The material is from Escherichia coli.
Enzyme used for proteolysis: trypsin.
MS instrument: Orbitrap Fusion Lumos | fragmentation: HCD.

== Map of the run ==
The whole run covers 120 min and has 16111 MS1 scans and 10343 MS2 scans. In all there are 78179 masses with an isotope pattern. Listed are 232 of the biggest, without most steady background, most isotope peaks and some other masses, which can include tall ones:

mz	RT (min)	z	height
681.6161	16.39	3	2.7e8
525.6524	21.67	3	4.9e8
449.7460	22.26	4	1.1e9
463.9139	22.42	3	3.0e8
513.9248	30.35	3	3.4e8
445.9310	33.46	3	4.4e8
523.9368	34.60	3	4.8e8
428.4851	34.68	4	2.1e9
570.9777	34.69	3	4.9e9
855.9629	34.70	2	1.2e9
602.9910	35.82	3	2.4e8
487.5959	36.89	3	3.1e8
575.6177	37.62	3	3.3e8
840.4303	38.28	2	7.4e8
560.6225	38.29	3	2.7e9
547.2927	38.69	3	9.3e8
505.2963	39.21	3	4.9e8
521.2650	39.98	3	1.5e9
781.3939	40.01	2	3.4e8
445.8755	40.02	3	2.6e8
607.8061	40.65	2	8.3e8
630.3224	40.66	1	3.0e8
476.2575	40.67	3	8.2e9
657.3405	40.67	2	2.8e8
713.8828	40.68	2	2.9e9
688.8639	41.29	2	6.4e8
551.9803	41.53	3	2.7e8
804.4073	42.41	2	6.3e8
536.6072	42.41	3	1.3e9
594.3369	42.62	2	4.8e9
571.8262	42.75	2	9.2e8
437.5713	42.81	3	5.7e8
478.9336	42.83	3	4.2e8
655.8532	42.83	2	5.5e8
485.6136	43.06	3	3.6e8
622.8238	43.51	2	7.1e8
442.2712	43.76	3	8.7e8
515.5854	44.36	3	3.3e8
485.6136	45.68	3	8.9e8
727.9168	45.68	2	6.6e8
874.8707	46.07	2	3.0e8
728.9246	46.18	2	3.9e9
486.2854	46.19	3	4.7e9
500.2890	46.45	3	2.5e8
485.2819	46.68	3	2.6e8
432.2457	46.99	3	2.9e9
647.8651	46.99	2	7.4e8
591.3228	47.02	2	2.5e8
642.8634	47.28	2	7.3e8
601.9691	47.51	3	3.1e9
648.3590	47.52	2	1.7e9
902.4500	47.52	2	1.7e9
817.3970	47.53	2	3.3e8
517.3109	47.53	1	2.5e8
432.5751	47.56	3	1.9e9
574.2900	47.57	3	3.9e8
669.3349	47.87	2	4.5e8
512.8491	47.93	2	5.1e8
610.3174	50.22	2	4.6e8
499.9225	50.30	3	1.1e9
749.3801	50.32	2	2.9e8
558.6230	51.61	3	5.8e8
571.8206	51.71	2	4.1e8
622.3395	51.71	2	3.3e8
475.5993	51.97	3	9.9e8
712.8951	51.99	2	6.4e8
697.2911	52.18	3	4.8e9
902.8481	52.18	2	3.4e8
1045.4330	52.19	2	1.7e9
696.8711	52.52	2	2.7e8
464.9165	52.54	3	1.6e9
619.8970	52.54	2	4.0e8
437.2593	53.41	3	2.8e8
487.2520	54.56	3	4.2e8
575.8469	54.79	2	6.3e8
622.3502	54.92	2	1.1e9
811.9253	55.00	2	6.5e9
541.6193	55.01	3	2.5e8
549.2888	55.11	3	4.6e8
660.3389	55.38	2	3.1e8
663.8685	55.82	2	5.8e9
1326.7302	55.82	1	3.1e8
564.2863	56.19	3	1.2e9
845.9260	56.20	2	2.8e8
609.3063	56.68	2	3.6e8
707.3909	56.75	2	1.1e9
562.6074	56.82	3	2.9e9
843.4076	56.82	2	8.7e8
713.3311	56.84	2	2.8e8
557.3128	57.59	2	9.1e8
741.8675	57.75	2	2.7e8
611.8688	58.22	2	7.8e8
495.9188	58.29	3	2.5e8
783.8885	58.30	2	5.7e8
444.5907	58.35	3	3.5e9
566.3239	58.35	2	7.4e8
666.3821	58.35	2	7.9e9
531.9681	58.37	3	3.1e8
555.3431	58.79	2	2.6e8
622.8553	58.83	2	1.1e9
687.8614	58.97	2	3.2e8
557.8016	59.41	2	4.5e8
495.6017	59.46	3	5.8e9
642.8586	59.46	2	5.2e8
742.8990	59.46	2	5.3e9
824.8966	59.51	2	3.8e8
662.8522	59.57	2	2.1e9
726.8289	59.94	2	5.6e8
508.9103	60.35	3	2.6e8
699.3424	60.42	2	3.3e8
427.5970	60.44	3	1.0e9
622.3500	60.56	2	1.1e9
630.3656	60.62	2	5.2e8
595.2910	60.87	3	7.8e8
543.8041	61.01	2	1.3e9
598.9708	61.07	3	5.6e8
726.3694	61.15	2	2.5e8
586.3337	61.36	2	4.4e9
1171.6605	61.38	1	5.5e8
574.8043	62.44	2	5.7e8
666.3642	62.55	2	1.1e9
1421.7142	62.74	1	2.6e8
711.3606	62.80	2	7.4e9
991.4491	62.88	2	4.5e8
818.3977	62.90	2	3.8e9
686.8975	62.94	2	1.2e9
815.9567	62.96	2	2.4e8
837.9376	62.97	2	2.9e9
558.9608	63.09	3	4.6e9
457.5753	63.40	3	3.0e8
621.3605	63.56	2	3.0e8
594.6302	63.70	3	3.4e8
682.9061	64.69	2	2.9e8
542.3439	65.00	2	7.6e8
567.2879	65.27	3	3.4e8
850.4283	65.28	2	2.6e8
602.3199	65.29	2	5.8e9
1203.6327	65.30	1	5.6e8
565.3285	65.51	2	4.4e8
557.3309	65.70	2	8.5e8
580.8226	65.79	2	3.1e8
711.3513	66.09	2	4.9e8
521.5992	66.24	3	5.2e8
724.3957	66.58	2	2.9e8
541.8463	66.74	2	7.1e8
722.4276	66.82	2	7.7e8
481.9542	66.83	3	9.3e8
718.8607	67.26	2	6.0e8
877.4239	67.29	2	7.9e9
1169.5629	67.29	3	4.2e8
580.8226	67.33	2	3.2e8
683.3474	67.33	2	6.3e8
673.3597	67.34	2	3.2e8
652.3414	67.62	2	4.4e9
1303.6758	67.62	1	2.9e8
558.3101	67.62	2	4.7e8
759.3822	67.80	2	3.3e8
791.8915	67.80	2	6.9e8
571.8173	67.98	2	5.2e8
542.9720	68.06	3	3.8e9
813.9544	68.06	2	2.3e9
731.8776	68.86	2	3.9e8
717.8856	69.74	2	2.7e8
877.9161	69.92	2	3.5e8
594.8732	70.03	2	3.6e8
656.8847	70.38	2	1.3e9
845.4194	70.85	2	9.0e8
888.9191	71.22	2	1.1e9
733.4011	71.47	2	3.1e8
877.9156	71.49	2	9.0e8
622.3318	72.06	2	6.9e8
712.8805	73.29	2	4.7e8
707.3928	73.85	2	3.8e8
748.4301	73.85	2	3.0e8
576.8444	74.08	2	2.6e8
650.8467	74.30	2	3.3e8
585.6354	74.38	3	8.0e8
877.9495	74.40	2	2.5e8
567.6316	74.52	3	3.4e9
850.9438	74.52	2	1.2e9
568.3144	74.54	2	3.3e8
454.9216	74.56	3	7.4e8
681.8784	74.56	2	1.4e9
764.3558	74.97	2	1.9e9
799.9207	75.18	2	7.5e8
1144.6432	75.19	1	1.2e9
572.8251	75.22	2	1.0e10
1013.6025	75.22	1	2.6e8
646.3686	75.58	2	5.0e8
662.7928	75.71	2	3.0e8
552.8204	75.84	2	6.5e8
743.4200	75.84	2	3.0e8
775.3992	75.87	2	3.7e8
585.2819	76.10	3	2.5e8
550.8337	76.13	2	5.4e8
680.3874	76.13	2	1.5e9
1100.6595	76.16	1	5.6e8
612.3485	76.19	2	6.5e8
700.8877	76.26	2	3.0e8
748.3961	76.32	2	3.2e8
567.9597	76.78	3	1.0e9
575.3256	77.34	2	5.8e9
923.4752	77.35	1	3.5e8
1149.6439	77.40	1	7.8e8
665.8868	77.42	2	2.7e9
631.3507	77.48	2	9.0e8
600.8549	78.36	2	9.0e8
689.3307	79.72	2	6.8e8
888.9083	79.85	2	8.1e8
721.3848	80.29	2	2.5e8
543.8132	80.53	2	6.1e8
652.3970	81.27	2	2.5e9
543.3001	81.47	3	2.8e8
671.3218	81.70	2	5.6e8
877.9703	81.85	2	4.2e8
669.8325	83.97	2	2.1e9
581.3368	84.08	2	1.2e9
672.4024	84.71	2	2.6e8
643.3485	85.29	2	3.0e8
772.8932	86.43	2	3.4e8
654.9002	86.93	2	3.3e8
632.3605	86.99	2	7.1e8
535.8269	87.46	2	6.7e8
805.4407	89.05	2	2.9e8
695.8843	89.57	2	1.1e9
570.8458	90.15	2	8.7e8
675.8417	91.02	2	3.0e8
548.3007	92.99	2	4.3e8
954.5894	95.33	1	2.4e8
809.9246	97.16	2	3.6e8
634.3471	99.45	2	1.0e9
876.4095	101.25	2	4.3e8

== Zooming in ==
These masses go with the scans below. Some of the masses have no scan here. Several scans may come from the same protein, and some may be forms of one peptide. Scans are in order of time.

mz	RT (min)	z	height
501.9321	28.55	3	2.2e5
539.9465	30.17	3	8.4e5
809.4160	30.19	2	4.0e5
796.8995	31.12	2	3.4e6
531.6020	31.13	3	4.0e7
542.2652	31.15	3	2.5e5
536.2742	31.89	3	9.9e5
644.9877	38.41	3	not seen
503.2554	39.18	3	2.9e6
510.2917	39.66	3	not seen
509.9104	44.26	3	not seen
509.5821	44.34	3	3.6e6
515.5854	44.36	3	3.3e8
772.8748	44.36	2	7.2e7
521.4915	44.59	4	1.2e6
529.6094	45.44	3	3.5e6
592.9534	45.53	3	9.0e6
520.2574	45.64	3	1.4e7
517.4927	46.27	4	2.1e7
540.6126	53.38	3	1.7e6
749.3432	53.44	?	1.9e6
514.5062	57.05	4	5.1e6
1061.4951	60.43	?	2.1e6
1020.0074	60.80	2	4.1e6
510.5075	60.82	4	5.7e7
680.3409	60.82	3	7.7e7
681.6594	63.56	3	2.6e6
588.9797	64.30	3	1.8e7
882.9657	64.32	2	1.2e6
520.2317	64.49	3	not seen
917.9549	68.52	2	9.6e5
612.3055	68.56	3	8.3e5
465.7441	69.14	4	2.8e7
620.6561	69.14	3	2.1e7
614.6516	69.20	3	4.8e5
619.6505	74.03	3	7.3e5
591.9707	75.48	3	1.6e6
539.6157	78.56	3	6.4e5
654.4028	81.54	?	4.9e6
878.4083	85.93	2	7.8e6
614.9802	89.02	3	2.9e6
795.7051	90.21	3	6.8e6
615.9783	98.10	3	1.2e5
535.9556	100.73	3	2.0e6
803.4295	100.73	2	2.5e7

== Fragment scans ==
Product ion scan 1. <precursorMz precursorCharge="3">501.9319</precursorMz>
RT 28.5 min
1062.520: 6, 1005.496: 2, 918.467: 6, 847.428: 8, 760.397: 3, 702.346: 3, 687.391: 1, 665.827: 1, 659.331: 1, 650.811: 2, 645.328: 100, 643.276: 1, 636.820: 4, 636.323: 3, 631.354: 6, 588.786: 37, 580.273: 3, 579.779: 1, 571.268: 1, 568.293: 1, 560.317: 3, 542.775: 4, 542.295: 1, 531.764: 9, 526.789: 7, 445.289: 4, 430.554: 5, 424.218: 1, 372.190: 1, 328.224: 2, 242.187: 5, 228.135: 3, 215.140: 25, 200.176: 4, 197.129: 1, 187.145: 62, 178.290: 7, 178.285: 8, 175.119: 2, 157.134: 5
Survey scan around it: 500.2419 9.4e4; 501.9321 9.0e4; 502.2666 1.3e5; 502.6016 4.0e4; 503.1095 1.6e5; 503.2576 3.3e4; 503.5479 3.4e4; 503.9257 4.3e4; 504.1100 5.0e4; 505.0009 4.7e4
Putative IDs:
1. TIINGSASEADAARK - 99%
Source protein: Stringent starvation protein A (sspA, P0ACA5)
Assigned peaks:
y4+ 445.289
y5+ 560.317
y6+ 631.354
y7+ 760.397
y8+ 847.428
y8++ 424.218
y9+ 918.467
y10+ 1005.496
y11+ 1062.520
y11++ 531.764
y12++ 588.786
y13++ 645.328
y13+++ 430.554
b2+ 215.140
b3+ 328.224
y7-NH3++ 372.190
y12-H2O++ 579.779
y12-NH3++ 580.273
y13-H2O++ 636.323
y13-NH3++ 636.820
b2-H2O+ 197.129
a2+ 187.145
IN internal 228.135

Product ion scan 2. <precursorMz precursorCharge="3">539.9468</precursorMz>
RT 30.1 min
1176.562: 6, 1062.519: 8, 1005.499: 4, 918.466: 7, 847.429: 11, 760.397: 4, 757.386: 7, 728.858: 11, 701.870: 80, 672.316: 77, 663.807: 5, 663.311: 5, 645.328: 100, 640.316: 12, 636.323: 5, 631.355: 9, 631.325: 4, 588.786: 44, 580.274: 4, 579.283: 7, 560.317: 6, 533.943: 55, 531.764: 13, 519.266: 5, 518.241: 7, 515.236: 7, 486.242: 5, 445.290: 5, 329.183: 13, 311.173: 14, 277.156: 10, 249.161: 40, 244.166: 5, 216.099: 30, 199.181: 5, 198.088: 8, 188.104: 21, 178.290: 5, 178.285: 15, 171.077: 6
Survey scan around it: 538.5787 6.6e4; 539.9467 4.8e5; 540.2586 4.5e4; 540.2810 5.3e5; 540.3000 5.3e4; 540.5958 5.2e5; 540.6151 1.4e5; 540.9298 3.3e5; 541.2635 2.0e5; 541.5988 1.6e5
Relative to scan 1, the neutral mass is about 114.04 Da heavier. Shared peaks include scan 1's y7+, y8+, y9+, y10+, y11+, y11++, y12++ and y13++. Shifted by that mass: that scan's b2+ to 329.183 (b3+ here).
Putative IDs:
1. NTIINGSASEADAARK - 99%
Source protein: Stringent starvation protein A (sspA, P0ACA5)
Assigned peaks:
y4+ 445.290
y5+ 560.317
y6+ 631.355
y7+ 760.397
y8+ 847.429
y9+ 918.466
y10+ 1005.499
y11+ 1062.519
y11++ 531.764
y12+ 1176.562
y12++ 588.786
y13++ 645.328
y14++ 701.870
b2+ 216.099
b3+ 329.183
y12-NH3++ 580.274
y13-H2O++ 636.323
b2-H2O+ 198.088
b3-H2O+ 311.173
a2+ 188.104
precursor-H2O+++ 533.943

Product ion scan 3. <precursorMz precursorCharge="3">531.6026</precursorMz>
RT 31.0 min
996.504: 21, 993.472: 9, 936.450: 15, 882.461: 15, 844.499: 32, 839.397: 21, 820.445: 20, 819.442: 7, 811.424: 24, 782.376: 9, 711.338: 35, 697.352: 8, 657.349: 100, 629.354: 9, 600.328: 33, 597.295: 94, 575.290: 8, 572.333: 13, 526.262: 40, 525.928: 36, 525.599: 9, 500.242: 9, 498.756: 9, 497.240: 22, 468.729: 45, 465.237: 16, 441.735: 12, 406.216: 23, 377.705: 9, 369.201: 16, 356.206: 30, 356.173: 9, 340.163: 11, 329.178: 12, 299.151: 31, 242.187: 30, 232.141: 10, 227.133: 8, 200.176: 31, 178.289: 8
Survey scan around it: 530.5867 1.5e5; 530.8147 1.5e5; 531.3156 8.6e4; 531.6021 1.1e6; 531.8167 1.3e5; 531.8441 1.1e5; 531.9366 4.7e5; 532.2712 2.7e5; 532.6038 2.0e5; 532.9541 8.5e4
Putative IDs:
1. RAGAPFGPGANPMHGR - 99%
Source protein: Formate acetyltransferase 1 (pflB, P09373)
Assigned peaks:
y2+ 232.141
y3+ 369.201
y4+ 500.242
y5+ 597.295
y5++ 299.151
y6+ 711.338
y6++ 356.173
y7+ 782.376
y8+ 839.397
y9+ 936.450
y9++ 468.729
y10+ 993.472
y10++ 497.240
b4+ 356.206
b5++ 227.133
b6+ 600.328
b7+ 657.349
b7++ 329.178
b8++ 377.705
b9+ 811.424
b9++ 406.216
b10+ 882.461
b10++ 441.735
b11+ 996.504
b11++ 498.756
a6+ 572.333
a7+ 629.354
precursor-H2O+++ 525.599
precursor-NH3+++ 525.928
PGAN internal 340.163
precursor-NH3+++ iso1 526.262

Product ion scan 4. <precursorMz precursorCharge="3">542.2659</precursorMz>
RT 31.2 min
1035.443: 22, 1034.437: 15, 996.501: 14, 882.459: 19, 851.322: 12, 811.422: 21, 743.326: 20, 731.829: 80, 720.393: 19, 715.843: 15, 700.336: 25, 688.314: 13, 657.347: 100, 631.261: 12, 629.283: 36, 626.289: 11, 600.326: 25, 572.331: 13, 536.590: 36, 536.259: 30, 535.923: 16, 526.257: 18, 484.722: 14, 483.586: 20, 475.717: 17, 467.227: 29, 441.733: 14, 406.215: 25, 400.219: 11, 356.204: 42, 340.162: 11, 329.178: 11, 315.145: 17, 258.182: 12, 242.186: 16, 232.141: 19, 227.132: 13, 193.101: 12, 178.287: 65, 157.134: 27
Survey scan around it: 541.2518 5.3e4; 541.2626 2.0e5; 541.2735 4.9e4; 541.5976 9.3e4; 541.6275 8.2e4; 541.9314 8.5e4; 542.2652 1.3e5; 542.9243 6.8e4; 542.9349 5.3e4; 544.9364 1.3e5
Putative IDs:
1. RAGAPFGPGANPM(ox)H(ox)GR - 40%
2. RAGAPFGPGANP(ox)M(ox)HGR - 30%
3. another sequence or form - 30%
The peaks do not settle the modification site.
Source protein: Formate acetyltransferase 1 (pflB, P09373), if the peptide is right
Assigned peaks, assuming the first:
y2+ 232.141
y3++ 193.101
y5+ 629.283
y5++ 315.145
y6+ 743.326
y9++ 484.722
b4+ 356.204
b5++ 227.132
b6+ 600.326
b7+ 657.347
b7++ 329.178
b9+ 811.422
b9++ 406.215
b10+ 882.459
b10++ 441.733
b11+ 996.501
b14-H2O++ 688.314
a6+ 572.331
precursor-H2O+++ 536.259
precursor-NH3+++ 536.590
PGAN internal 340.162

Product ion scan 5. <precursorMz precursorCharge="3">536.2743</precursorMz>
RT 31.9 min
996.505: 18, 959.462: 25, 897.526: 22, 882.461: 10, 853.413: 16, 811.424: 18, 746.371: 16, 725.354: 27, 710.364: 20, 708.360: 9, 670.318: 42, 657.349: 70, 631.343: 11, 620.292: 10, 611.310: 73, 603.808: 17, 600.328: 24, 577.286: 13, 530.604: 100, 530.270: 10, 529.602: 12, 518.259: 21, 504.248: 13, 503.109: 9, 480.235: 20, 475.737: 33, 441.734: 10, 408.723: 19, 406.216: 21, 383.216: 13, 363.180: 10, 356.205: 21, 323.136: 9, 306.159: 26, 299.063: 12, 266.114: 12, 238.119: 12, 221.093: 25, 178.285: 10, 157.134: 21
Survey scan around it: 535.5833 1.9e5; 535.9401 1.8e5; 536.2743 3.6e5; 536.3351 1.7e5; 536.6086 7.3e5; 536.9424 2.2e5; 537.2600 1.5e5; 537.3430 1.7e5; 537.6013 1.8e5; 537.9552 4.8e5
Compared with scan 3, the neutral mass is about 14.02 Da heavier. Recurring here: that scan's b4+, b6+, b7+, b9+, b9++, b10+, b10++ and b11+. Moved by the same mass, divided by the ion's charge: that scan's y3+ to 383.216, y5+ to 611.310, y5++ to 306.159, y6+ to 725.354, y6++ to 363.180.
Putative IDs:
1. RAGAPFGPGANPMHGR(me) - 85%
2. another sequence or form - 15%
Source protein: Formate acetyltransferase 1 (pflB, P09373)
Assigned peaks:
y3+ 383.216
y5+ 611.310
y5++ 306.159
y6+ 725.354
y6++ 363.180
y8+ 853.413
y9++ 475.737
y10++ 504.248
b4+ 356.205
b6+ 600.328
b7+ 657.349
b9+ 811.424
b9++ 406.216
b10+ 882.461
b10++ 441.734
b11+ 996.505
precursor-H2O+++ 530.270
precursor-NH3+++ 530.604

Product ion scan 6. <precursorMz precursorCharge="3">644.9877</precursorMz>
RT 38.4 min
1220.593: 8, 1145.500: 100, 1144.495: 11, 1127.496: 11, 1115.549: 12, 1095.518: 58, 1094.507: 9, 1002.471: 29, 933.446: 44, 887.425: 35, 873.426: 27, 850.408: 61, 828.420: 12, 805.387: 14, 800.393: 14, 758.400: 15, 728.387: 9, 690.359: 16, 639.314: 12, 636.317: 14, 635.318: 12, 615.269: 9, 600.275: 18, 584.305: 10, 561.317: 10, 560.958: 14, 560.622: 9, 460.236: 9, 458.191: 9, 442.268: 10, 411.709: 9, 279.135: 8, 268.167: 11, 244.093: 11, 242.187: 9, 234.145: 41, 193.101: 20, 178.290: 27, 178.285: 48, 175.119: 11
Putative IDs:
1. RQIYEDQLSSLHNDSK - 99%
Source protein: Sulfate adenylyltransferase subunit 1 (cysN, Q8X7X7)
Assigned peaks:
y2+ 234.145
y5+ 600.275
y7+ 800.393
y8+ 887.425
b4+ 561.317
b5+ 690.359
b6+ 805.387
b7+ 933.446
b10+ 1220.593
b14++ 850.408
b9-H2O+ 1115.549
precursor-NH3+++ 639.314

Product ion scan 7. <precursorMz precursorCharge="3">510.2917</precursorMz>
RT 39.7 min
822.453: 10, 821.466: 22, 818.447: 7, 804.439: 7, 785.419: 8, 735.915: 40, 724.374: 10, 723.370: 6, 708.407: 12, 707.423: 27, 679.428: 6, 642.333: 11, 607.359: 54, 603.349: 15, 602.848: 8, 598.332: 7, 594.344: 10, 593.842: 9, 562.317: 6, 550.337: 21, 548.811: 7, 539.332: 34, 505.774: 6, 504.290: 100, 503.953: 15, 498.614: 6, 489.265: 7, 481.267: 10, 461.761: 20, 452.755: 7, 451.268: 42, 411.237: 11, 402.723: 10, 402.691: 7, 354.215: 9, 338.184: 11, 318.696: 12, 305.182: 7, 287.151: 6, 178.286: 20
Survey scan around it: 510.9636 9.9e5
Putative IDs:
1. TLRPAPANTGVIYR - 99%
Source protein: UDP-3-O-acyl-N-acetylglucosamine deacetylase (lpxC, P0A727)
Assigned peaks:
y2+ 338.184
y3+ 451.268
y4+ 550.337
y5+ 607.359
y6+ 708.407
y7+ 822.453
b5+ 539.332
b6++ 318.696
b7+ 707.423
b7++ 354.215
b8+ 821.466
b8++ 411.237
b9++ 461.761
b8-NH3+ 804.439
b8-NH3++ 402.723
b9-H2O++ 452.755
b10-H2O++ 481.267
a7+ 679.428
precursor-H2O+++ 504.290

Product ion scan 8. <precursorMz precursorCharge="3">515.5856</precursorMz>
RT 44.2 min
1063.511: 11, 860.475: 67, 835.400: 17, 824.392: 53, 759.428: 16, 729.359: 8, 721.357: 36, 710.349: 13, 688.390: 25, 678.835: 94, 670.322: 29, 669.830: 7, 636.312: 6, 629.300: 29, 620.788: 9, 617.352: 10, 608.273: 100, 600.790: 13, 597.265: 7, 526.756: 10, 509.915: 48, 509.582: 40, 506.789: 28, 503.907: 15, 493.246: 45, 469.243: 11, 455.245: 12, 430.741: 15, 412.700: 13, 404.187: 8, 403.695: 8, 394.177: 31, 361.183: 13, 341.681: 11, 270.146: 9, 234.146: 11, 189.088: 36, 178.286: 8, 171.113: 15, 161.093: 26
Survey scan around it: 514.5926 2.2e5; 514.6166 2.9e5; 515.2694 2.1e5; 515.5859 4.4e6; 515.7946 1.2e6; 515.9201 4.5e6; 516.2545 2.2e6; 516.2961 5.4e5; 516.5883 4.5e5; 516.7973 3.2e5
Putative IDs:
1. STVGHDLNLDVC(cam)SK - 99%
Source protein: Large ribosomal subunit protein bL31 (rpmE, P0A7N0)
Assigned peaks:
y2+ 234.146
y3+ 394.177
y4+ 493.246
y5+ 608.273
y6+ 721.357
y6++ 361.183
y7+ 835.400
y9+ 1063.511
y10++ 600.790
y11++ 629.300
y12++ 678.835
y13++ 729.359
b2+ 189.088
b6+ 597.265
b7+ 710.349
b8+ 824.392
b8++ 412.700
b9++ 469.243
b10++ 526.756
y11-NH3++ 620.788
y12-H2O++ 669.830
y12-NH3++ 670.322
b3-H2O+ 270.146
b8-H2O++ 403.695
b8-NH3++ 404.187
a2+ 161.093
precursor-H2O+++ 509.582
precursor-NH3+++ 509.915

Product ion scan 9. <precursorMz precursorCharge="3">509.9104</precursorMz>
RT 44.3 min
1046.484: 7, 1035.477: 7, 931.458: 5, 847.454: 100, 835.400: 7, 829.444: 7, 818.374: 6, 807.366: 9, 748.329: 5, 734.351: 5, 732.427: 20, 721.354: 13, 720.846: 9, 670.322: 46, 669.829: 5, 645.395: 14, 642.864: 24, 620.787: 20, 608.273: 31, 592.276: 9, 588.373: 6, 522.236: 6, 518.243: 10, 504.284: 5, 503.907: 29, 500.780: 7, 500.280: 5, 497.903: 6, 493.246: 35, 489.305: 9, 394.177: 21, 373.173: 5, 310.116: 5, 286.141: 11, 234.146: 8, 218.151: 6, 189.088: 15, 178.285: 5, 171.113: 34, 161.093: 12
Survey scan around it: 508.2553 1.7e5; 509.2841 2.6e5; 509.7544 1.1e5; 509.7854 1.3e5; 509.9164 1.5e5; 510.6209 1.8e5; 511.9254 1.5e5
Compared with scan 8, this peptide measures about 17.03 Da lighter. Shared peaks include that scan's b2+, y2+, y3+, y4+, y5+ and y6+. Shifted by that mass, divided by the ion's charge: scan 8's b8+ to 807.366, b10++ to 518.243, y7+ to 818.374, y9+ to 1046.484, y10++ to 592.276.
Putative IDs:
1. STVGHDLN(-nh3)LDVC(cam)SK - 65%
2. another sequence or form - 35%
Source protein: Large ribosomal subunit protein bL31 (rpmE, P0A7N0), if the peptide is right
Assigned peaks:
y2+ 234.146
y3+ 394.177
y4+ 493.246
y5+ 608.273
y6+ 721.354
y7+ 818.374
y8+ 931.458
y9+ 1046.484
y10++ 592.276
y11++ 620.787
y12++ 670.322
y13++ 720.846
b2+ 189.088
b8+ 807.366
b10+ 1035.477
b10++ 518.243
a2+ 161.093
precursor-H2O+++ 503.907
GHD internal 310.116

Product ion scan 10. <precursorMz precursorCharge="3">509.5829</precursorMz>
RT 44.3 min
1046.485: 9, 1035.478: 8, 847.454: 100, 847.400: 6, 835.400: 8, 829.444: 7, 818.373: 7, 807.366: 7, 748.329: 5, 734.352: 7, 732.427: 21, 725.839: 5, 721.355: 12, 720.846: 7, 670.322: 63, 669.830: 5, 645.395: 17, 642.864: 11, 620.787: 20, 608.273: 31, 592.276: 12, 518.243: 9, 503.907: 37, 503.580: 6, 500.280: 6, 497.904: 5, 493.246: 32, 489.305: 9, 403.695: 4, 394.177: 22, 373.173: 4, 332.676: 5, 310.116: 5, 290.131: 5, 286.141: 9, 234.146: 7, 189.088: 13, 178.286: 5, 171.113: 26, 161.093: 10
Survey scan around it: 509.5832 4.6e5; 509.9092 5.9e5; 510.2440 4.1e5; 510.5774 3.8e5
Compared with scan 8, the neutral mass is about 18.01 Da lighter. The peaks in common include that scan's b2+, y2+, y3+, y4+, y5+, y6+ and y7+. Moved by the same mass, divided by the ion's charge: that scan's b8++ to 403.695, y12++ to 669.830.
Putative IDs:
1. STVGHD(-h2o)LNLDVC(cam)SK - 75%
2. another sequence or form - 25%
Source protein: Large ribosomal subunit protein bL31 (rpmE, P0A7N0), if the peptide is right
Assigned peaks:
y2+ 234.146
y3+ 394.177
y4+ 493.246
y5+ 608.273
y6+ 721.355
y7+ 835.400
y12++ 669.830
b2+ 189.088
b6++ 290.131
b8++ 403.695
y7-NH3+ 818.373
a2+ 161.093
precursor-H2O+++ 503.580
precursor-NH3+++ 503.907

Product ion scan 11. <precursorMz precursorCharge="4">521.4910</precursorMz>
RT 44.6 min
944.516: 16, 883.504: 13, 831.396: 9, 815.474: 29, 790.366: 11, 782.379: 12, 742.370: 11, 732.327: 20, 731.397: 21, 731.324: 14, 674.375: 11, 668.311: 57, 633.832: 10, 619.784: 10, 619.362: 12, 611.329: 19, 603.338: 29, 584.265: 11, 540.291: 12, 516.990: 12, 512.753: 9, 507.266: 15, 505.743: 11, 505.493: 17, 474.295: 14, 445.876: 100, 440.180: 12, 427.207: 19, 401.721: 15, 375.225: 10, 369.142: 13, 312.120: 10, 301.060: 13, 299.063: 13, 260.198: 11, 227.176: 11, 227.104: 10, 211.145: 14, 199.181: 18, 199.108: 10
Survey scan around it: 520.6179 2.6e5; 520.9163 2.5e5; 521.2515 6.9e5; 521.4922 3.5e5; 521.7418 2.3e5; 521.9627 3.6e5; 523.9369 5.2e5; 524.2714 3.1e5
Putative IDs:
1. M(ox)HDKYSYEASLMALHDR - 85%
2. another sequence or form - 15%
Source protein: Formate acetyltransferase 1 (pflB, P09373) (or a close relative)
Assigned peaks:
y3+ 427.207
y4+ 540.291
y5+ 611.329
y6+ 742.370
y9++ 507.266
precursor-CH4SO++++ 505.493
precursor-H2O++++ 516.990
precursor-CH4SO++++ iso1 505.743

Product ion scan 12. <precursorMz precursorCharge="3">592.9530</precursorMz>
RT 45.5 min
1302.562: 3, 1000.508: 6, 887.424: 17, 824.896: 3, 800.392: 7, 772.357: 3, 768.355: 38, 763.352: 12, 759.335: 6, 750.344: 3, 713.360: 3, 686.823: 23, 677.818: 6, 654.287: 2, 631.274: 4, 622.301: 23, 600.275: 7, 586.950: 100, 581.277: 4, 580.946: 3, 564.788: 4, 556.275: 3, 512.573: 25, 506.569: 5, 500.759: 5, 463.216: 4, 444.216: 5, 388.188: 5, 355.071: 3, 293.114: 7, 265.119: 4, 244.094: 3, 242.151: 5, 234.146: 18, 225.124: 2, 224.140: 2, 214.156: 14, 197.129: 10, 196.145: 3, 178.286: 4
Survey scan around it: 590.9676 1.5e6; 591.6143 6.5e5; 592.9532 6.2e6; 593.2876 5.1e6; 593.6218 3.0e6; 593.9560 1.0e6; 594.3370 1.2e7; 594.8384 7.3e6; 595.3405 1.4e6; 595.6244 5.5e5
Against scan 6, the neutral mass is about 156.10 Da lighter. Recurring here: that scan's y2+, y5+, y7+ and y8+. Moved by the same mass, divided by the ion's charge: scan 6's b14++ to 772.357 (b13++ here).
Putative IDs:
1. QIYEDQLSSLHNDSK - 99%
Source protein: Sulfate adenylyltransferase subunit 1 (cysN, Q8X7X7)
Assigned peaks:
y2+ 234.146
y4+ 463.216
y5+ 600.275
y6+ 713.360
y7+ 800.392
y8+ 887.424
y8++ 444.216
y9+ 1000.508
y9++ 500.759
y10++ 564.788
y11++ 622.301
y12++ 686.823
y13++ 768.355
y13+++ 512.573
y14++ 824.896
b2+ 242.151
b13++ 772.357
y10-NH3++ 556.275
y12-H2O++ 677.818
b2-H2O+ 224.140
b2-NH3+ 225.124
b3-NH3+ 388.188
b5-H2O+ 631.274
b6-H2O+ 759.335
b13-H2O++ 763.352
a2+ 214.156
precursor-H2O+++ 586.950
DQ internal 244.094
YE-CO internal 265.119
YE internal 293.114

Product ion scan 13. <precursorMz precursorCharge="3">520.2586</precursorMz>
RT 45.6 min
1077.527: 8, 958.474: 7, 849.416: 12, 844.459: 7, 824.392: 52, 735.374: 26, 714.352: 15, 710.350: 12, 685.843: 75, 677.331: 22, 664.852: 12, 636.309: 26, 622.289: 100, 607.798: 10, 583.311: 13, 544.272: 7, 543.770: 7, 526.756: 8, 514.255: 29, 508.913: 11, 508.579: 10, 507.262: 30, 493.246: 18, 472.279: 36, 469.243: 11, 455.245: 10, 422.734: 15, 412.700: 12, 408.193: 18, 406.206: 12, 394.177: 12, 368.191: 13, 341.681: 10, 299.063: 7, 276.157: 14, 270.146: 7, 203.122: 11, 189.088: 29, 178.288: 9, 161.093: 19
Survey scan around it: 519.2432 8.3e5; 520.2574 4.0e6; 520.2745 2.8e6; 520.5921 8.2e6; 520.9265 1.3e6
Against scan 8, this peptide measures about 14.02 Da heavier. Shared peaks include that scan's b2+, b7+, b8+, b8++, b9++ and b10++. Shifted by that mass, divided by the ion's charge: that scan's y3+ to 408.193, y4+ to 507.262, y5+ to 622.289, y6+ to 735.374, y6++ to 368.191.
Putative IDs:
1. STVGHDLNLDVC(pam)SK - 75%
2. another sequence or form - 25%
Source protein: Large ribosomal subunit protein bL31 (rpmE, P0A7N0), if the peptide is right
Assigned peaks:
y3+ 408.193
y4+ 507.262
y5+ 622.289
y6+ 735.374
y6++ 368.191
y7+ 849.416
y9+ 1077.527
y10++ 607.798
y11++ 636.309
y12++ 685.843
b2+ 189.088
b7+ 710.350
b8+ 824.392
b8++ 412.700
b9++ 469.243
b10++ 526.756
y12-NH3++ 677.331
b3-H2O+ 270.146
a2+ 161.093
precursor-H2O+++ 514.255

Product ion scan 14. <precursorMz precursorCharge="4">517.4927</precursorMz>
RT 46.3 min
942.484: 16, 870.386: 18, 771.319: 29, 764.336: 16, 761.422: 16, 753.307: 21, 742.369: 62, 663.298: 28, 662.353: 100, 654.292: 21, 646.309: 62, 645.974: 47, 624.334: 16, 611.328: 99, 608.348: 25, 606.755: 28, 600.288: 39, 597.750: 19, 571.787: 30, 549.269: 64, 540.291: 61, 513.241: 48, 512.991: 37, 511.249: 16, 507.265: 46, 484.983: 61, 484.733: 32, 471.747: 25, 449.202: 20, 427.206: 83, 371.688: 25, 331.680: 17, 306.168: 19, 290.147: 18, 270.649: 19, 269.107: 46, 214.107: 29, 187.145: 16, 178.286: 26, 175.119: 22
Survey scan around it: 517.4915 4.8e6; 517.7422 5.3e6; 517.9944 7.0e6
Relative to scan 11, this peptide measures about 15.99 Da lighter. Recurring here: scan 11's y3+, y4+, y5+, y6+ and y9++.
Putative IDs:
1. MHDKYSYEASLMALHDR - 99%
Source protein: Formate acetyltransferase 1 (pflB, P09373) (or a close relative)
Assigned peaks:
y1+ 175.119
y2+ 290.147
y3+ 427.206
y3++ 214.107
y4+ 540.291
y4++ 270.649
y5+ 611.328
y5++ 306.168
y6+ 742.369
y6++ 371.688
y8+ 942.484
y8++ 471.747
y9++ 507.265
y10++ 571.787
y15+++ 600.288
y16+++ 645.974
y16++++ 484.733
b2+ 269.107
b10++ 606.755
b11++ 663.298
b13++ 764.336
b10-H2O++ 597.750
b11-H2O++ 654.292
precursor-H2O++++ 512.991
precursor-NH3++++ 513.241
y16++++ iso1 484.983
y16+++ iso1 646.309

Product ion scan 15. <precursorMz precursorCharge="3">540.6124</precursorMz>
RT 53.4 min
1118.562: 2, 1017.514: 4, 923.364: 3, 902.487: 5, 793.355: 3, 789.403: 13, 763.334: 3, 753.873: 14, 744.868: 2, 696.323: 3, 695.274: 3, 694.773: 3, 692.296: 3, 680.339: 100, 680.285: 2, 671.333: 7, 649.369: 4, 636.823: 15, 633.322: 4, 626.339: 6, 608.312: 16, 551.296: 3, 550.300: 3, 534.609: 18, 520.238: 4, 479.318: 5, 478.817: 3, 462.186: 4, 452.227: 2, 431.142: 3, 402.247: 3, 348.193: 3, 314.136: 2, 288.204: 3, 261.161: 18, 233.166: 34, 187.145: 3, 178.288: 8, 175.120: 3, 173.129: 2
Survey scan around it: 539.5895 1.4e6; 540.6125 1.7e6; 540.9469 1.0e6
Putative IDs:
1. LFSGPTDIYSHQVR - 99%
Source protein: Stringent starvation protein A (sspA, P0ACA5)
Assigned peaks:
y1+ 175.120
y3+ 402.247
y5+ 626.339
y6+ 789.403
y7+ 902.487
y8+ 1017.514
y9+ 1118.562
y10++ 608.312
y11++ 636.823
y12++ 680.339
y13++ 753.873
b2+ 261.161
b3+ 348.193
y12-H2O++ 671.333
y13-H2O++ 744.868
a2+ 233.166
precursor-H2O+++ 534.609
PTD internal 314.136
SHQV internal 452.227

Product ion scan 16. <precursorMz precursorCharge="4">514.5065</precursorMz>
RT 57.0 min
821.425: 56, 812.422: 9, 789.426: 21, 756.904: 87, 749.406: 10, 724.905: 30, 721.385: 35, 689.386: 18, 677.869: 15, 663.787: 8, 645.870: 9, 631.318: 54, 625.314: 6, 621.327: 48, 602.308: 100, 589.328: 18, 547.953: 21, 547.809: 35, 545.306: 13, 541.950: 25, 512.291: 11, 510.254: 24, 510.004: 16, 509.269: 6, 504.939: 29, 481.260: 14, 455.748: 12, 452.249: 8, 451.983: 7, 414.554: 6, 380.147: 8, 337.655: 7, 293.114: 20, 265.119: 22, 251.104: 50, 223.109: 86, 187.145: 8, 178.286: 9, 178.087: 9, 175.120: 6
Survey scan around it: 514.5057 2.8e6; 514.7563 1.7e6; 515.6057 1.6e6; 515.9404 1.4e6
Putative IDs:
1. YSYEASLM(ox)ALHDRDVIR - 99%
Source protein: Formate acetyltransferase 1 (pflB, P09373)
Assigned peaks:
y1+ 175.120
y7++ 455.748
y8++ 512.291
y9++ 547.809
y10++ 621.327
y10+++ 414.554
y11++ 677.869
y11+++ 452.249
y12++ 721.385
y12+++ 481.260
y13++ 756.904
y13+++ 504.939
y14++ 821.425
y14+++ 547.953
y15+++ 602.308
y15++++ 451.983
y16+++ 631.318
b2+ 251.104
y10-CH4SO++ 589.328
y11-CH4SO++ 645.870
y12-CH4SO++ 689.386
y13-CH4SO++ 724.905
y14-CH4SO++ 789.426
y14-H2O++ 812.422
a2+ 223.109
precursor-H2O++++ 510.004
precursor-NH3++++ 510.254
YE-CO internal 265.119
YE internal 293.114
SYE internal 380.147

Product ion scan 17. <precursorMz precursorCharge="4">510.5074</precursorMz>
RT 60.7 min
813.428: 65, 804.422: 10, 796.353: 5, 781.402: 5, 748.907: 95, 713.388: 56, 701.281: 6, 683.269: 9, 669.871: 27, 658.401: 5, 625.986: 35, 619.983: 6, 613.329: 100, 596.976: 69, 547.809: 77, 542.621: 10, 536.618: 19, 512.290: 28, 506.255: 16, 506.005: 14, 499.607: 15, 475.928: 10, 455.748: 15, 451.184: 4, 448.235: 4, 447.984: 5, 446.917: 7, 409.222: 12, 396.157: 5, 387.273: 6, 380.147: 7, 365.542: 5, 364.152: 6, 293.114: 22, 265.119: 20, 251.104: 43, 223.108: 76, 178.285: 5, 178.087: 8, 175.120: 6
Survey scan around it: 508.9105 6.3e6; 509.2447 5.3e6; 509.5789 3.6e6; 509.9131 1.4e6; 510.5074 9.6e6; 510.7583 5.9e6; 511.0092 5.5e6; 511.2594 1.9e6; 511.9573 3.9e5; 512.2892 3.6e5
Compared with scan 16, this peptide measures about 16.00 Da lighter. The peaks in common include that scan's b2+, y1+, y7++, y8++ and y9++. Moved by the same mass, divided by the ion's charge: that scan's y10++ to 613.329, y10+++ to 409.222, y11++ to 669.871, y11+++ to 446.917, y12++ to 713.388.
Putative IDs:
1. YSYEASLMALHDRDVIR - 99%
Source protein: Formate acetyltransferase 1 (pflB, P09373)
Assigned peaks:
y1+ 175.120
y3+ 387.273
y5+ 658.401
y7++ 455.748
y8++ 512.290
y9++ 547.809
y9+++ 365.542
y10++ 613.329
y10+++ 409.222
y11++ 669.871
y11+++ 446.917
y12++ 713.388
y12+++ 475.928
y13++ 748.907
y13+++ 499.607
y14++ 813.428
y14+++ 542.621
y15+++ 596.976
y15++++ 447.984
y16+++ 625.986
b2+ 251.104
b6+ 701.281
y14-H2O++ 804.422
b3-H2O+ 396.157
b6-H2O+ 683.269
b7-H2O+ 796.353
a2+ 223.108
precursor-H2O++++ 506.005
precursor-NH3++++ 506.255
YE-CO internal 265.119
YE internal 293.114
YEA internal 364.152
SYE internal 380.147
SYEA internal 451.184
y15++++ iso1 448.235

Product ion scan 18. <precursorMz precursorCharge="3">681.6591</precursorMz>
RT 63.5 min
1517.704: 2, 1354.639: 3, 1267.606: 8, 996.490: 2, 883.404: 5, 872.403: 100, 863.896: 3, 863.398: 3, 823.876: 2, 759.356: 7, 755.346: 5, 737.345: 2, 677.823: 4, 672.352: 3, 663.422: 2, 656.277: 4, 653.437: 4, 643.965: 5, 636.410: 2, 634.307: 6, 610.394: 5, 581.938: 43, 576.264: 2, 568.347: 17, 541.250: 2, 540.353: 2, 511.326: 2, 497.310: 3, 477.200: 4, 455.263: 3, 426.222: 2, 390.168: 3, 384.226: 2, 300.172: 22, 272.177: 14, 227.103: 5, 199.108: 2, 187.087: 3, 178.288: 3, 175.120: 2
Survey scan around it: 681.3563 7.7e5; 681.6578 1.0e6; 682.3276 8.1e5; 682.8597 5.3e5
Putative IDs:
1. IWPEYSPSSLQVDDNHR - 99%
Source protein: PanD regulatory factor (panZ, P37613)
Assigned peaks:
y1+ 175.120
y3+ 426.222
y4+ 541.250
y5+ 656.277
y6+ 755.346
y7+ 883.404
y8+ 996.490
y11+ 1267.606
y11++ 634.307
y12+ 1354.639
y12++ 677.823
y13+ 1517.704
y13++ 759.356
y14++ 823.876
y15++ 872.403
y15+++ 581.938
y16+++ 643.965
b2+ 300.172
y15-H2O++ 863.398
y15-NH3++ 863.896
a2+ 272.177
PE-CO internal 199.108
PE internal 227.103
PEY internal 390.168
PEYS internal 477.200

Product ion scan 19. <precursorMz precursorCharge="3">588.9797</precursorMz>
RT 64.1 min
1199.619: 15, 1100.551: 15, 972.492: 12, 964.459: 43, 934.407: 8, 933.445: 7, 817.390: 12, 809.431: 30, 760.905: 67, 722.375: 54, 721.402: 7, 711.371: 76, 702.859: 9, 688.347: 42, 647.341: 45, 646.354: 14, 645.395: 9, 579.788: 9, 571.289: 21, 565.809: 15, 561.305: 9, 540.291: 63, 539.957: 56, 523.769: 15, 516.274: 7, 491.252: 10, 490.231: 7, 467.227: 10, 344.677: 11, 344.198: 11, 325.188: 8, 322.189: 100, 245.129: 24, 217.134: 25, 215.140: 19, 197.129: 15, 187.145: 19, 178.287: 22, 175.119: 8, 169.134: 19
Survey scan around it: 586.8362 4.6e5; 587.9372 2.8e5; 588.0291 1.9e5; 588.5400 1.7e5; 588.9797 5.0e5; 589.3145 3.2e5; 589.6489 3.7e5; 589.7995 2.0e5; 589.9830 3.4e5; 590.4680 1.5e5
Putative IDs:
1. FPVQYVNRPNLDFR - 99%
Source protein: Sulfate adenylyltransferase subunit 1 (cysN, Q8X7X7)
Assigned peaks:
y1+ 175.119
y2+ 322.189
y8++ 516.274
y9++ 565.809
y10++ 647.341
y11++ 711.371
y12++ 760.905
y13++ 809.431
y13+++ 539.957
b2+ 245.129
b3+ 344.198
b12++ 722.375
y11-NH3++ 702.859
a2+ 217.134
PV-CO internal 169.134
PV internal 197.129
PVQ internal 325.188
NLDF internal 490.231
y13+++ iso1 540.291

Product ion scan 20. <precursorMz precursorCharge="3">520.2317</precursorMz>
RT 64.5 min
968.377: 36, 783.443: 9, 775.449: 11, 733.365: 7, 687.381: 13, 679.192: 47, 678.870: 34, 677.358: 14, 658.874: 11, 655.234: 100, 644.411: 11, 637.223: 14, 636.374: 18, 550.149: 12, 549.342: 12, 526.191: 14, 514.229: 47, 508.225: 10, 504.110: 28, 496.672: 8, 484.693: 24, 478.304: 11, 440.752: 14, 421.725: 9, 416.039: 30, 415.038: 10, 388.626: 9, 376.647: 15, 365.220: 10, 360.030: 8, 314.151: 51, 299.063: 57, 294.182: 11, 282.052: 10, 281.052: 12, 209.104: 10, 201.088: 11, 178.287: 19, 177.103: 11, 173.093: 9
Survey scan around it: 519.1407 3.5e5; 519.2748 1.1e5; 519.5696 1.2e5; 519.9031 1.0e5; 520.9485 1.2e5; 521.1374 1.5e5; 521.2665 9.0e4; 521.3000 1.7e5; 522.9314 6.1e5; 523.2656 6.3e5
Putative IDs:
1. HASDDEPFSALAFK plus an aluminium ion in place of three protons (+23.958 Da), site not determined - 90%
Source protein: Elongation factor G (fusA, P0A6N0)
Assigned peaks:
y2+ 294.182
y3+ 365.220
y4+ 478.304
y5+ 549.342
y6+ 636.374
y7+ 783.443
y8++ 440.752
b2+ 209.104
b5+ 526.191
b6+ 679.192
b7++ 388.626
b9-H2O++ 496.672
precursor-H2O+++ 514.229

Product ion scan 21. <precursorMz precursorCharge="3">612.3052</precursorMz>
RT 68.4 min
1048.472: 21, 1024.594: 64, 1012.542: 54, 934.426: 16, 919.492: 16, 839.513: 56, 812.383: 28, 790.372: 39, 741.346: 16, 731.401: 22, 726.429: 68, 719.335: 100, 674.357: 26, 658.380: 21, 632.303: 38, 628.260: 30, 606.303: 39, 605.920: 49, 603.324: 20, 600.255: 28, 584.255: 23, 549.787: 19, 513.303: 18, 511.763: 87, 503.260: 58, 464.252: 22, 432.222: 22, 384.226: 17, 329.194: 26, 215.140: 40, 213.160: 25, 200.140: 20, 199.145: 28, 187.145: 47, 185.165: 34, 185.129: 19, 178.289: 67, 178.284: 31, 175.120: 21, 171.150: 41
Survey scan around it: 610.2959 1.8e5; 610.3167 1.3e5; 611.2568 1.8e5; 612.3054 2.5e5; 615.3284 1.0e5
Putative IDs:
1. TLMNTIINGSASEADAAR - 99%
Source protein: Stringent starvation protein A (sspA, P0ACA5)
Assigned peaks:
y1+ 175.120
y4+ 432.222
y5+ 503.260
y6+ 632.303
y7+ 719.335
y8+ 790.372
y10+ 934.426
y11+ 1048.472
b2+ 215.140
b6+ 674.357
a2+ 187.145
precursor-H2O+++ 606.303

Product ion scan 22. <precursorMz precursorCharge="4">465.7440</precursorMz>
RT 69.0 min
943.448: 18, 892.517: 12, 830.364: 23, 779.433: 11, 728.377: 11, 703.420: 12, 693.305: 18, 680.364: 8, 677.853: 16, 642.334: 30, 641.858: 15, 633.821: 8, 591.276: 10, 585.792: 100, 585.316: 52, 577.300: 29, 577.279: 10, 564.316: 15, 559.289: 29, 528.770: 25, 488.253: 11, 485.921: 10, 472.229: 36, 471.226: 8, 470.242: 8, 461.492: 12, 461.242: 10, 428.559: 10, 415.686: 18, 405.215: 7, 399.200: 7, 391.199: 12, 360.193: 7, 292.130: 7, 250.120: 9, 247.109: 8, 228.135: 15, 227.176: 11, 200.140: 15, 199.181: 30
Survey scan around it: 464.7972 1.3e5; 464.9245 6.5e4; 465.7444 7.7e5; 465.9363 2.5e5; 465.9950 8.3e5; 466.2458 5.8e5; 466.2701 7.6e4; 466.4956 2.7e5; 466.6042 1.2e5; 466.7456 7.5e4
Putative IDs:
1. QYITALNIIHYMHDK - 99%
Source protein: Formate acetyltransferase 1 (pflB, P09373)
Assigned peaks:
y3+ 399.200
y5+ 693.305
y6+ 830.364
y6++ 415.686
y7+ 943.448
y7++ 472.229
y8++ 528.770
y9++ 585.792
y10++ 642.334
y10+++ 428.559
y11++ 677.853
y12++ 728.377
y12+++ 485.921
b2+ 292.130
b3+ 405.215
b5+ 577.300
y9-NH3++ 577.279
y10-NH3++ 633.821
b4-H2O+ 488.253
b5-H2O+ 559.289
precursor-H2O++++ 461.242
precursor-NH3++++ 461.492
II-CO internal 199.181
LN-CO internal 200.140
II internal 227.176
LN internal 228.135

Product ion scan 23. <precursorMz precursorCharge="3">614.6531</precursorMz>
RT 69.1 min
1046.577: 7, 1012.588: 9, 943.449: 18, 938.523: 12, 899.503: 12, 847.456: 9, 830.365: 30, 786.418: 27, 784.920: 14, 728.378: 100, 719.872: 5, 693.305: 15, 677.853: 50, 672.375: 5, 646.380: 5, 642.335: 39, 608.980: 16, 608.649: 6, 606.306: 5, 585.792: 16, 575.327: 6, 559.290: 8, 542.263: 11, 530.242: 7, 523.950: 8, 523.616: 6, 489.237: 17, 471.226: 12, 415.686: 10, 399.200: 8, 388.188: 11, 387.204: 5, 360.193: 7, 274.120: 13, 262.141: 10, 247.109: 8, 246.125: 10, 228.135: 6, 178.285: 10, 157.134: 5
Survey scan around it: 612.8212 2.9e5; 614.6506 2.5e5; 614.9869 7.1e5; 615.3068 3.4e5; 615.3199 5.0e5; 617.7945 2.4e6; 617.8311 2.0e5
Putative IDs: no confident match

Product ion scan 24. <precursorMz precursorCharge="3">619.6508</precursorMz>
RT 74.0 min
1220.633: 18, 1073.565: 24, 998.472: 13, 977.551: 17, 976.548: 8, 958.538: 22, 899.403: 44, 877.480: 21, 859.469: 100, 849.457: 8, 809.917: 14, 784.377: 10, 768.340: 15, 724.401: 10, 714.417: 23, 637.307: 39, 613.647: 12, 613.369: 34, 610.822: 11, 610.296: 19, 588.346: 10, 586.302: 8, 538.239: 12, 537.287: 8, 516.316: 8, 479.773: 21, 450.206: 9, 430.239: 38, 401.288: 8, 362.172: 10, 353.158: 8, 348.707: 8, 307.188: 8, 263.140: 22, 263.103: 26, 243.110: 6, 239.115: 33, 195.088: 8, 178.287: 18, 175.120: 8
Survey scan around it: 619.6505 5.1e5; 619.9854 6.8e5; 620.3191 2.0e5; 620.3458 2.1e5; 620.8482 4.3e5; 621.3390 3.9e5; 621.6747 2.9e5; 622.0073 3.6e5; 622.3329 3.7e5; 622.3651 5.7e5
Putative IDs:
1. THNQGVFDVYT(-h2o)PDILR - 70%
2. another sequence or form - 30%
Source protein: Formate acetyltransferase 1 (pflB, P09373), if the peptide is right
Assigned peaks:
y1+ 175.120
y3+ 401.288
y4+ 516.316
y5+ 613.369
y5++ 307.188
y6++ 348.707
y7+ 859.469
y7++ 430.239
y8+ 958.538
y8++ 479.773
y9+ 1073.565
y9++ 537.287
y10+ 1220.633
y10++ 610.822
y14++ 809.917
b2+ 239.115
b3+ 353.158
b5+ 538.239
b6+ 637.307
b7+ 784.377
b8+ 899.403
b8++ 450.206
b9+ 998.472
precursor-H2O+++ 613.647
NQ internal 243.110
FD internal 263.103
VY internal 263.140
VFD internal 362.172

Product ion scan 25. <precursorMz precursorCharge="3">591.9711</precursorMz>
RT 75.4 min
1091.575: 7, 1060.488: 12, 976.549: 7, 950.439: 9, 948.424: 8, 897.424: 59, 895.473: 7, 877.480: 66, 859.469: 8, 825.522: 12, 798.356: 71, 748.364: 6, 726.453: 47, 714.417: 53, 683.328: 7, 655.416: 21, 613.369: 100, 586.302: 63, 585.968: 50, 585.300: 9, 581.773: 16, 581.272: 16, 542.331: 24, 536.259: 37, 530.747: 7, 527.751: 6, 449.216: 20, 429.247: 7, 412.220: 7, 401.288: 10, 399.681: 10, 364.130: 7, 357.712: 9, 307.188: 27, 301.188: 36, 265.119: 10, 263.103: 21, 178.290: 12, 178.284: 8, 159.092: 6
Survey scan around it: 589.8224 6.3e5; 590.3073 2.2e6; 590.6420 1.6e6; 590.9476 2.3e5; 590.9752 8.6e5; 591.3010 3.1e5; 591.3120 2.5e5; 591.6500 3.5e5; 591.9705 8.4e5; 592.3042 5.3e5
Putative IDs:
1. HNQGVFDVYTPDILR - 99%
Source protein: Formate acetyltransferase 1 (pflB, P09373)
Assigned peaks:
y3+ 401.288
y5+ 613.369
y5++ 307.188
y6+ 714.417
y6++ 357.712
y7+ 877.480
y8+ 976.549
y9+ 1091.575
b5+ 536.259
b6+ 683.328
b7+ 798.356
b7++ 399.681
b8+ 897.424
b8++ 449.216
b9+ 1060.488
b9++ 530.747
b10++ 581.272
y7-H2O+ 859.469
precursor-H2O+++ 585.968
FD internal 263.103
YT internal 265.119
b10++ iso1 581.773
precursor-H2O+++ iso1 586.302

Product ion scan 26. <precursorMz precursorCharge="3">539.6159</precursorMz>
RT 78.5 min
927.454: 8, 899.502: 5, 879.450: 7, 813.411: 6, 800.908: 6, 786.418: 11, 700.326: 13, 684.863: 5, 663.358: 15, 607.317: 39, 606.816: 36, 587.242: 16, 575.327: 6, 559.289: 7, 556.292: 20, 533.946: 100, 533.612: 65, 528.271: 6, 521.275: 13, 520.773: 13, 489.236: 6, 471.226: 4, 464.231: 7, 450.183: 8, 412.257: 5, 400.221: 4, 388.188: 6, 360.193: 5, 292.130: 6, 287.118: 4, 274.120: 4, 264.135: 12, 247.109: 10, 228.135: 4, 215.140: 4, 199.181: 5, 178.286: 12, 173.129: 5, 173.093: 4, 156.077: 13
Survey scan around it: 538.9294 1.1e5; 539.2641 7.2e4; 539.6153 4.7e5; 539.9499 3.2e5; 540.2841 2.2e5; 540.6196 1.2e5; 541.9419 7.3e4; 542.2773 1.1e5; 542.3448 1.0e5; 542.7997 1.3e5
Compared with scan 22, this peptide measures about 243.12 Da lighter. Recurring here: scan 22's b2+. Moved by the same mass, divided by the ion's charge: scan 22's y3+ to 156.077 (y1+ here), y5+ to 450.183 (y3+ here), y6+ to 587.242 (y4+ here), y7+ to 700.326 (y5+ here), y9++ to 464.231 (y7++ here).
Putative IDs:
1. QYITALNIIHYMH - 99%
Source protein: Formate acetyltransferase 1 (pflB, P09373)
Assigned peaks:
y1+ 156.077
y2+ 287.118
y3+ 450.183
y4+ 587.242
y5+ 700.326
y6+ 813.411
y7+ 927.454
y7++ 464.231
y8++ 520.773
y9++ 556.292
y10++ 606.816
y11++ 663.358
b2+ 292.130
b2-H2O+ 274.120
b3-NH3+ 388.188
b4-NH3+ 489.236
b5-H2O+ 559.289
b7-H2O+ 786.418
b8-H2O+ 899.502
b10-H2O++ 575.327
a2+ 264.135
precursor-H2O+++ 533.612
TA internal 173.093
IT internal 215.140
LN internal 228.135
TALN internal 400.221
ALNI internal 412.257
y8++ iso1 521.275
precursor-H2O+++ iso1 533.946
y10++ iso1 607.317

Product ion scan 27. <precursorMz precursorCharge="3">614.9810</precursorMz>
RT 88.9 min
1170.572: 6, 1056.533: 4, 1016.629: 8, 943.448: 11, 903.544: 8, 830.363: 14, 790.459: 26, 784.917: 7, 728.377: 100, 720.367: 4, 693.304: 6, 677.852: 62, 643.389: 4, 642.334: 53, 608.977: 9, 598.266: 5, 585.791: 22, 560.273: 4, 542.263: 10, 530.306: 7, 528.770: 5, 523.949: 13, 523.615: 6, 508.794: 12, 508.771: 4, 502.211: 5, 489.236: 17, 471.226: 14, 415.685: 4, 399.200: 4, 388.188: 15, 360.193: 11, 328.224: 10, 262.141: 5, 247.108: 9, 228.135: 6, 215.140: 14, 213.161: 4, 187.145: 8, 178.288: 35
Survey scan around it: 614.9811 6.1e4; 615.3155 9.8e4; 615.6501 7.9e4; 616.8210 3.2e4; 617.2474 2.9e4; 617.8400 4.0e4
Against scan 22, this peptide measures about 17.03 Da lighter. The peaks in common include scan 22's y6+, y6++, y7+, y8++, y9++, y10++, y11++ and y12++. Moved by the same mass: that scan's b3+ to 388.188, b5+ to 560.273.
Putative IDs:
1. (pyro)-QYITALNIIHYMHDK - 99%
Source protein: Formate acetyltransferase 1 (pflB, P09373)
Assigned peaks:
y2+ 262.141
y3+ 399.200
y5+ 693.304
y6+ 830.363
y6++ 415.685
y7+ 943.448
y8+ 1056.533
y8++ 528.770
y9+ 1170.572
y9++ 585.791
y10++ 642.334
y11++ 677.852
y12++ 728.377
y13++ 784.917
y13+++ 523.615
b3+ 388.188
b4+ 489.236
b5+ 560.273
b4-H2O+ 471.226
b5-H2O+ 542.263
a2+ 247.108
a3+ 360.193
precursor-H2O+++ 608.977
IT-CO internal 187.145
IT internal 215.140
LN internal 228.135

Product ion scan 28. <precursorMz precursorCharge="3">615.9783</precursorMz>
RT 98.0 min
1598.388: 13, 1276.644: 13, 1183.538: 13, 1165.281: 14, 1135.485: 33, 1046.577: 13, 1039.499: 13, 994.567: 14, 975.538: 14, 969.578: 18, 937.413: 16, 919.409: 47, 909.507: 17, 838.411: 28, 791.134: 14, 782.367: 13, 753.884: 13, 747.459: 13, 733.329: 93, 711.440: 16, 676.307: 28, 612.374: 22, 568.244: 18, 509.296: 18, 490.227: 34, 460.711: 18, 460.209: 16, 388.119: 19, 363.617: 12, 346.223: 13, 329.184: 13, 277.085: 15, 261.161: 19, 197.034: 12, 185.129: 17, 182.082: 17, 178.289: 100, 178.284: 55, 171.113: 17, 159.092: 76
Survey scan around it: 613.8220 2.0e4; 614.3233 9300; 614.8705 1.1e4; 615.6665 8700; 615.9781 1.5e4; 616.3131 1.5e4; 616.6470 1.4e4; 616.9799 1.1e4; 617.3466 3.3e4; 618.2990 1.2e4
Putative IDs:
1. AVLSQLVSEWGWDEAR - 90%
Source protein: Adenylate cyclase (cyaA, Q8XAP1)
Assigned peaks:
y4+ 490.227
y5+ 676.307
y6+ 733.329
y7+ 919.409
y7++ 460.209
y9+ 1135.485
y9++ 568.244
y14++ 838.411
b2+ 171.113
b6+ 612.374
b7+ 711.440
b9-H2O+ 909.507
LSQ internal 329.184
immonium W 159.092
y7++ iso1 460.711

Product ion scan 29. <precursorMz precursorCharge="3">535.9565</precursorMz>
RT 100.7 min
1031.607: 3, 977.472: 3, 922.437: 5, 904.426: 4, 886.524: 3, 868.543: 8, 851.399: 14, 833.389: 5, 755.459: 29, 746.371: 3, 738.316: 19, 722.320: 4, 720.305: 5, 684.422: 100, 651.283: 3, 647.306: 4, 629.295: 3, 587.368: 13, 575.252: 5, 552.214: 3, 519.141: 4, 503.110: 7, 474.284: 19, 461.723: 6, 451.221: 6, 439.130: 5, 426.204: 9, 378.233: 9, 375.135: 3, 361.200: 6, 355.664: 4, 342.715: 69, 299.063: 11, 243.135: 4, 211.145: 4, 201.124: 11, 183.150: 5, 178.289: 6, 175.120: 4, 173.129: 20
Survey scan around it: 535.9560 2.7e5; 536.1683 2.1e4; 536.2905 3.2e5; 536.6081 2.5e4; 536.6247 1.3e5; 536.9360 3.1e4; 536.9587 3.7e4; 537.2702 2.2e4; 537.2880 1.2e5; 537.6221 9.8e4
Putative IDs:
1. SLVDC(cam)YLAPLLWR - 99%
Source protein: Stringent starvation protein A (sspA, P0ACA5)
Assigned peaks:
y1+ 175.120
y2+ 361.200
y3+ 474.284
y4+ 587.368
y5+ 684.422
y5++ 342.715
y6+ 755.459
y6++ 378.233
y7+ 868.543
y8+ 1031.607
b2+ 201.124
b5+ 575.252
b6+ 738.316
b7+ 851.399
b8+ 922.437
b6-H2O+ 720.305
b7-H2O+ 833.389
b8-H2O+ 904.426
a2+ 173.129
PL-CO internal 183.150
PL internal 211.145
VDC(cam) internal 375.135
DC(cam)Y internal 439.130
DC(cam)YL internal 552.214

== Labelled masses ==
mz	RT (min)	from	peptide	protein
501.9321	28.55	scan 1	TIINGSASEADAARK	sspA
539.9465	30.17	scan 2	NTIINGSASEADAARK	sspA
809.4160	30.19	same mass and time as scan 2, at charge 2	NTIINGSASEADAARK	sspA
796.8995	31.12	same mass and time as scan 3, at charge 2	RAGAPFGPGANPMHGR	pflB
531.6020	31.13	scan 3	RAGAPFGPGANPMHGR	pflB
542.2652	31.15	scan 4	RAGAPFGPGANPM(ox)H(ox)GR (only a guess)	pflB, if the peptide is right
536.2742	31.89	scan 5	RAGAPFGPGANPMHGR(me)	pflB
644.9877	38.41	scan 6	RQIYEDQLSSLHNDSK	cysN
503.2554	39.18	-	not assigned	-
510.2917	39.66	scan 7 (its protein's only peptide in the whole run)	TLRPAPANTGVIYR	lpxC (rests on one peptide)
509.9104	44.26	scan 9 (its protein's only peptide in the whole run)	STVGHDLN(-nh3)LDVC(cam)SK (uncertain)	rpmE, if the peptide is right (rests on one peptide)
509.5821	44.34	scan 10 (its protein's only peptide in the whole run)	STVGHD(-h2o)LNLDVC(cam)SK (uncertain)	rpmE, if the peptide is right (rests on one peptide)
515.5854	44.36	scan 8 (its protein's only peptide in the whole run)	STVGHDLNLDVC(cam)SK	rpmE (rests on one peptide)
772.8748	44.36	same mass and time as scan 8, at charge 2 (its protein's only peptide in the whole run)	STVGHDLNLDVC(cam)SK	rpmE (rests on one peptide)
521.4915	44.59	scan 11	M(ox)HDKYSYEASLMALHDR	pflB (or a close relative)
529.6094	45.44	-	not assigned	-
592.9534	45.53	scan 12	QIYEDQLSSLHNDSK	cysN
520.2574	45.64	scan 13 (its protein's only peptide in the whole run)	STVGHDLNLDVC(pam)SK (uncertain)	rpmE, if the peptide is right (rests on one peptide)
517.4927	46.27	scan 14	MHDKYSYEASLMALHDR	pflB (or a close relative)
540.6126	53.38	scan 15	LFSGPTDIYSHQVR	sspA
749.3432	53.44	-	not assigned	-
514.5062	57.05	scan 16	YSYEASLM(ox)ALHDRDVIR	pflB
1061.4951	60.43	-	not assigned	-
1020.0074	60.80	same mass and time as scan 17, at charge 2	YSYEASLMALHDRDVIR	pflB
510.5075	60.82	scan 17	YSYEASLMALHDRDVIR	pflB
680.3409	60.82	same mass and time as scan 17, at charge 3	YSYEASLMALHDRDVIR	pflB
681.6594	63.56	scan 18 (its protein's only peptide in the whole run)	IWPEYSPSSLQVDDNHR	panZ (rests on one peptide)
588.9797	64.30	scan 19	FPVQYVNRPNLDFR	cysN
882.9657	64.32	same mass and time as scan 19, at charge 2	FPVQYVNRPNLDFR	cysN
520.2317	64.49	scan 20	HASDDEPFSALAFK + an aluminium ion in place of three protons (+23.958 Da) (site open)	fusA
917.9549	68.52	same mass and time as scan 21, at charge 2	TLMNTIINGSASEADAAR	sspA
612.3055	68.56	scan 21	TLMNTIINGSASEADAAR	sspA
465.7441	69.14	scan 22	QYITALNIIHYMHDK	pflB
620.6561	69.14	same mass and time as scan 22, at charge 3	QYITALNIIHYMHDK	pflB
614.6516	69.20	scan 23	not assigned	-
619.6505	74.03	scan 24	THNQGVFDVYT(-h2o)PDILR (uncertain)	pflB, if the peptide is right
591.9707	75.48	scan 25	HNQGVFDVYTPDILR	pflB
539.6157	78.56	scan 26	QYITALNIIHYMH	pflB
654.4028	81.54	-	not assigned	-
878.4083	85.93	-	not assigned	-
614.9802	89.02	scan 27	(pyro)-QYITALNIIHYMHDK	pflB
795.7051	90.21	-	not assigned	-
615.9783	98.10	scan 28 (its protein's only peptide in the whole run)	AVLSQLVSEWGWDEAR	cyaA (rests on one peptide)
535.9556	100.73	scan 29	SLVDC(cam)YLAPLLWR	sspA
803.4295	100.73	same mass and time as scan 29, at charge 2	SLVDC(cam)YLAPLLWR	sspA

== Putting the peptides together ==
- Scans 1, 2, 15, 21 and 29: 5 peptides of Stringent starvation protein A (sspA, P0ACA5). These scans cover residues 13-26, 112-130 and 155-167 of its 212 residues.
- Scans 3, 5, 11, 14, 16, 17, 22, 25, 26 and 27: 6 peptides of Formate acetyltransferase 1 (pflB, P09373). These scans cover residues 145-159, 490-521 and 625-640 of its 760 residues. 1 of the peptides could also come from a close relative. Scans 4 and 24 may belong here too.
- Scans 6, 12 and 19: 3 peptides of Sulfate adenylyltransferase subunit 1 (cysN, Q8X7X7). These scans cover residues 52-67 and 248-261 of its 475 residues.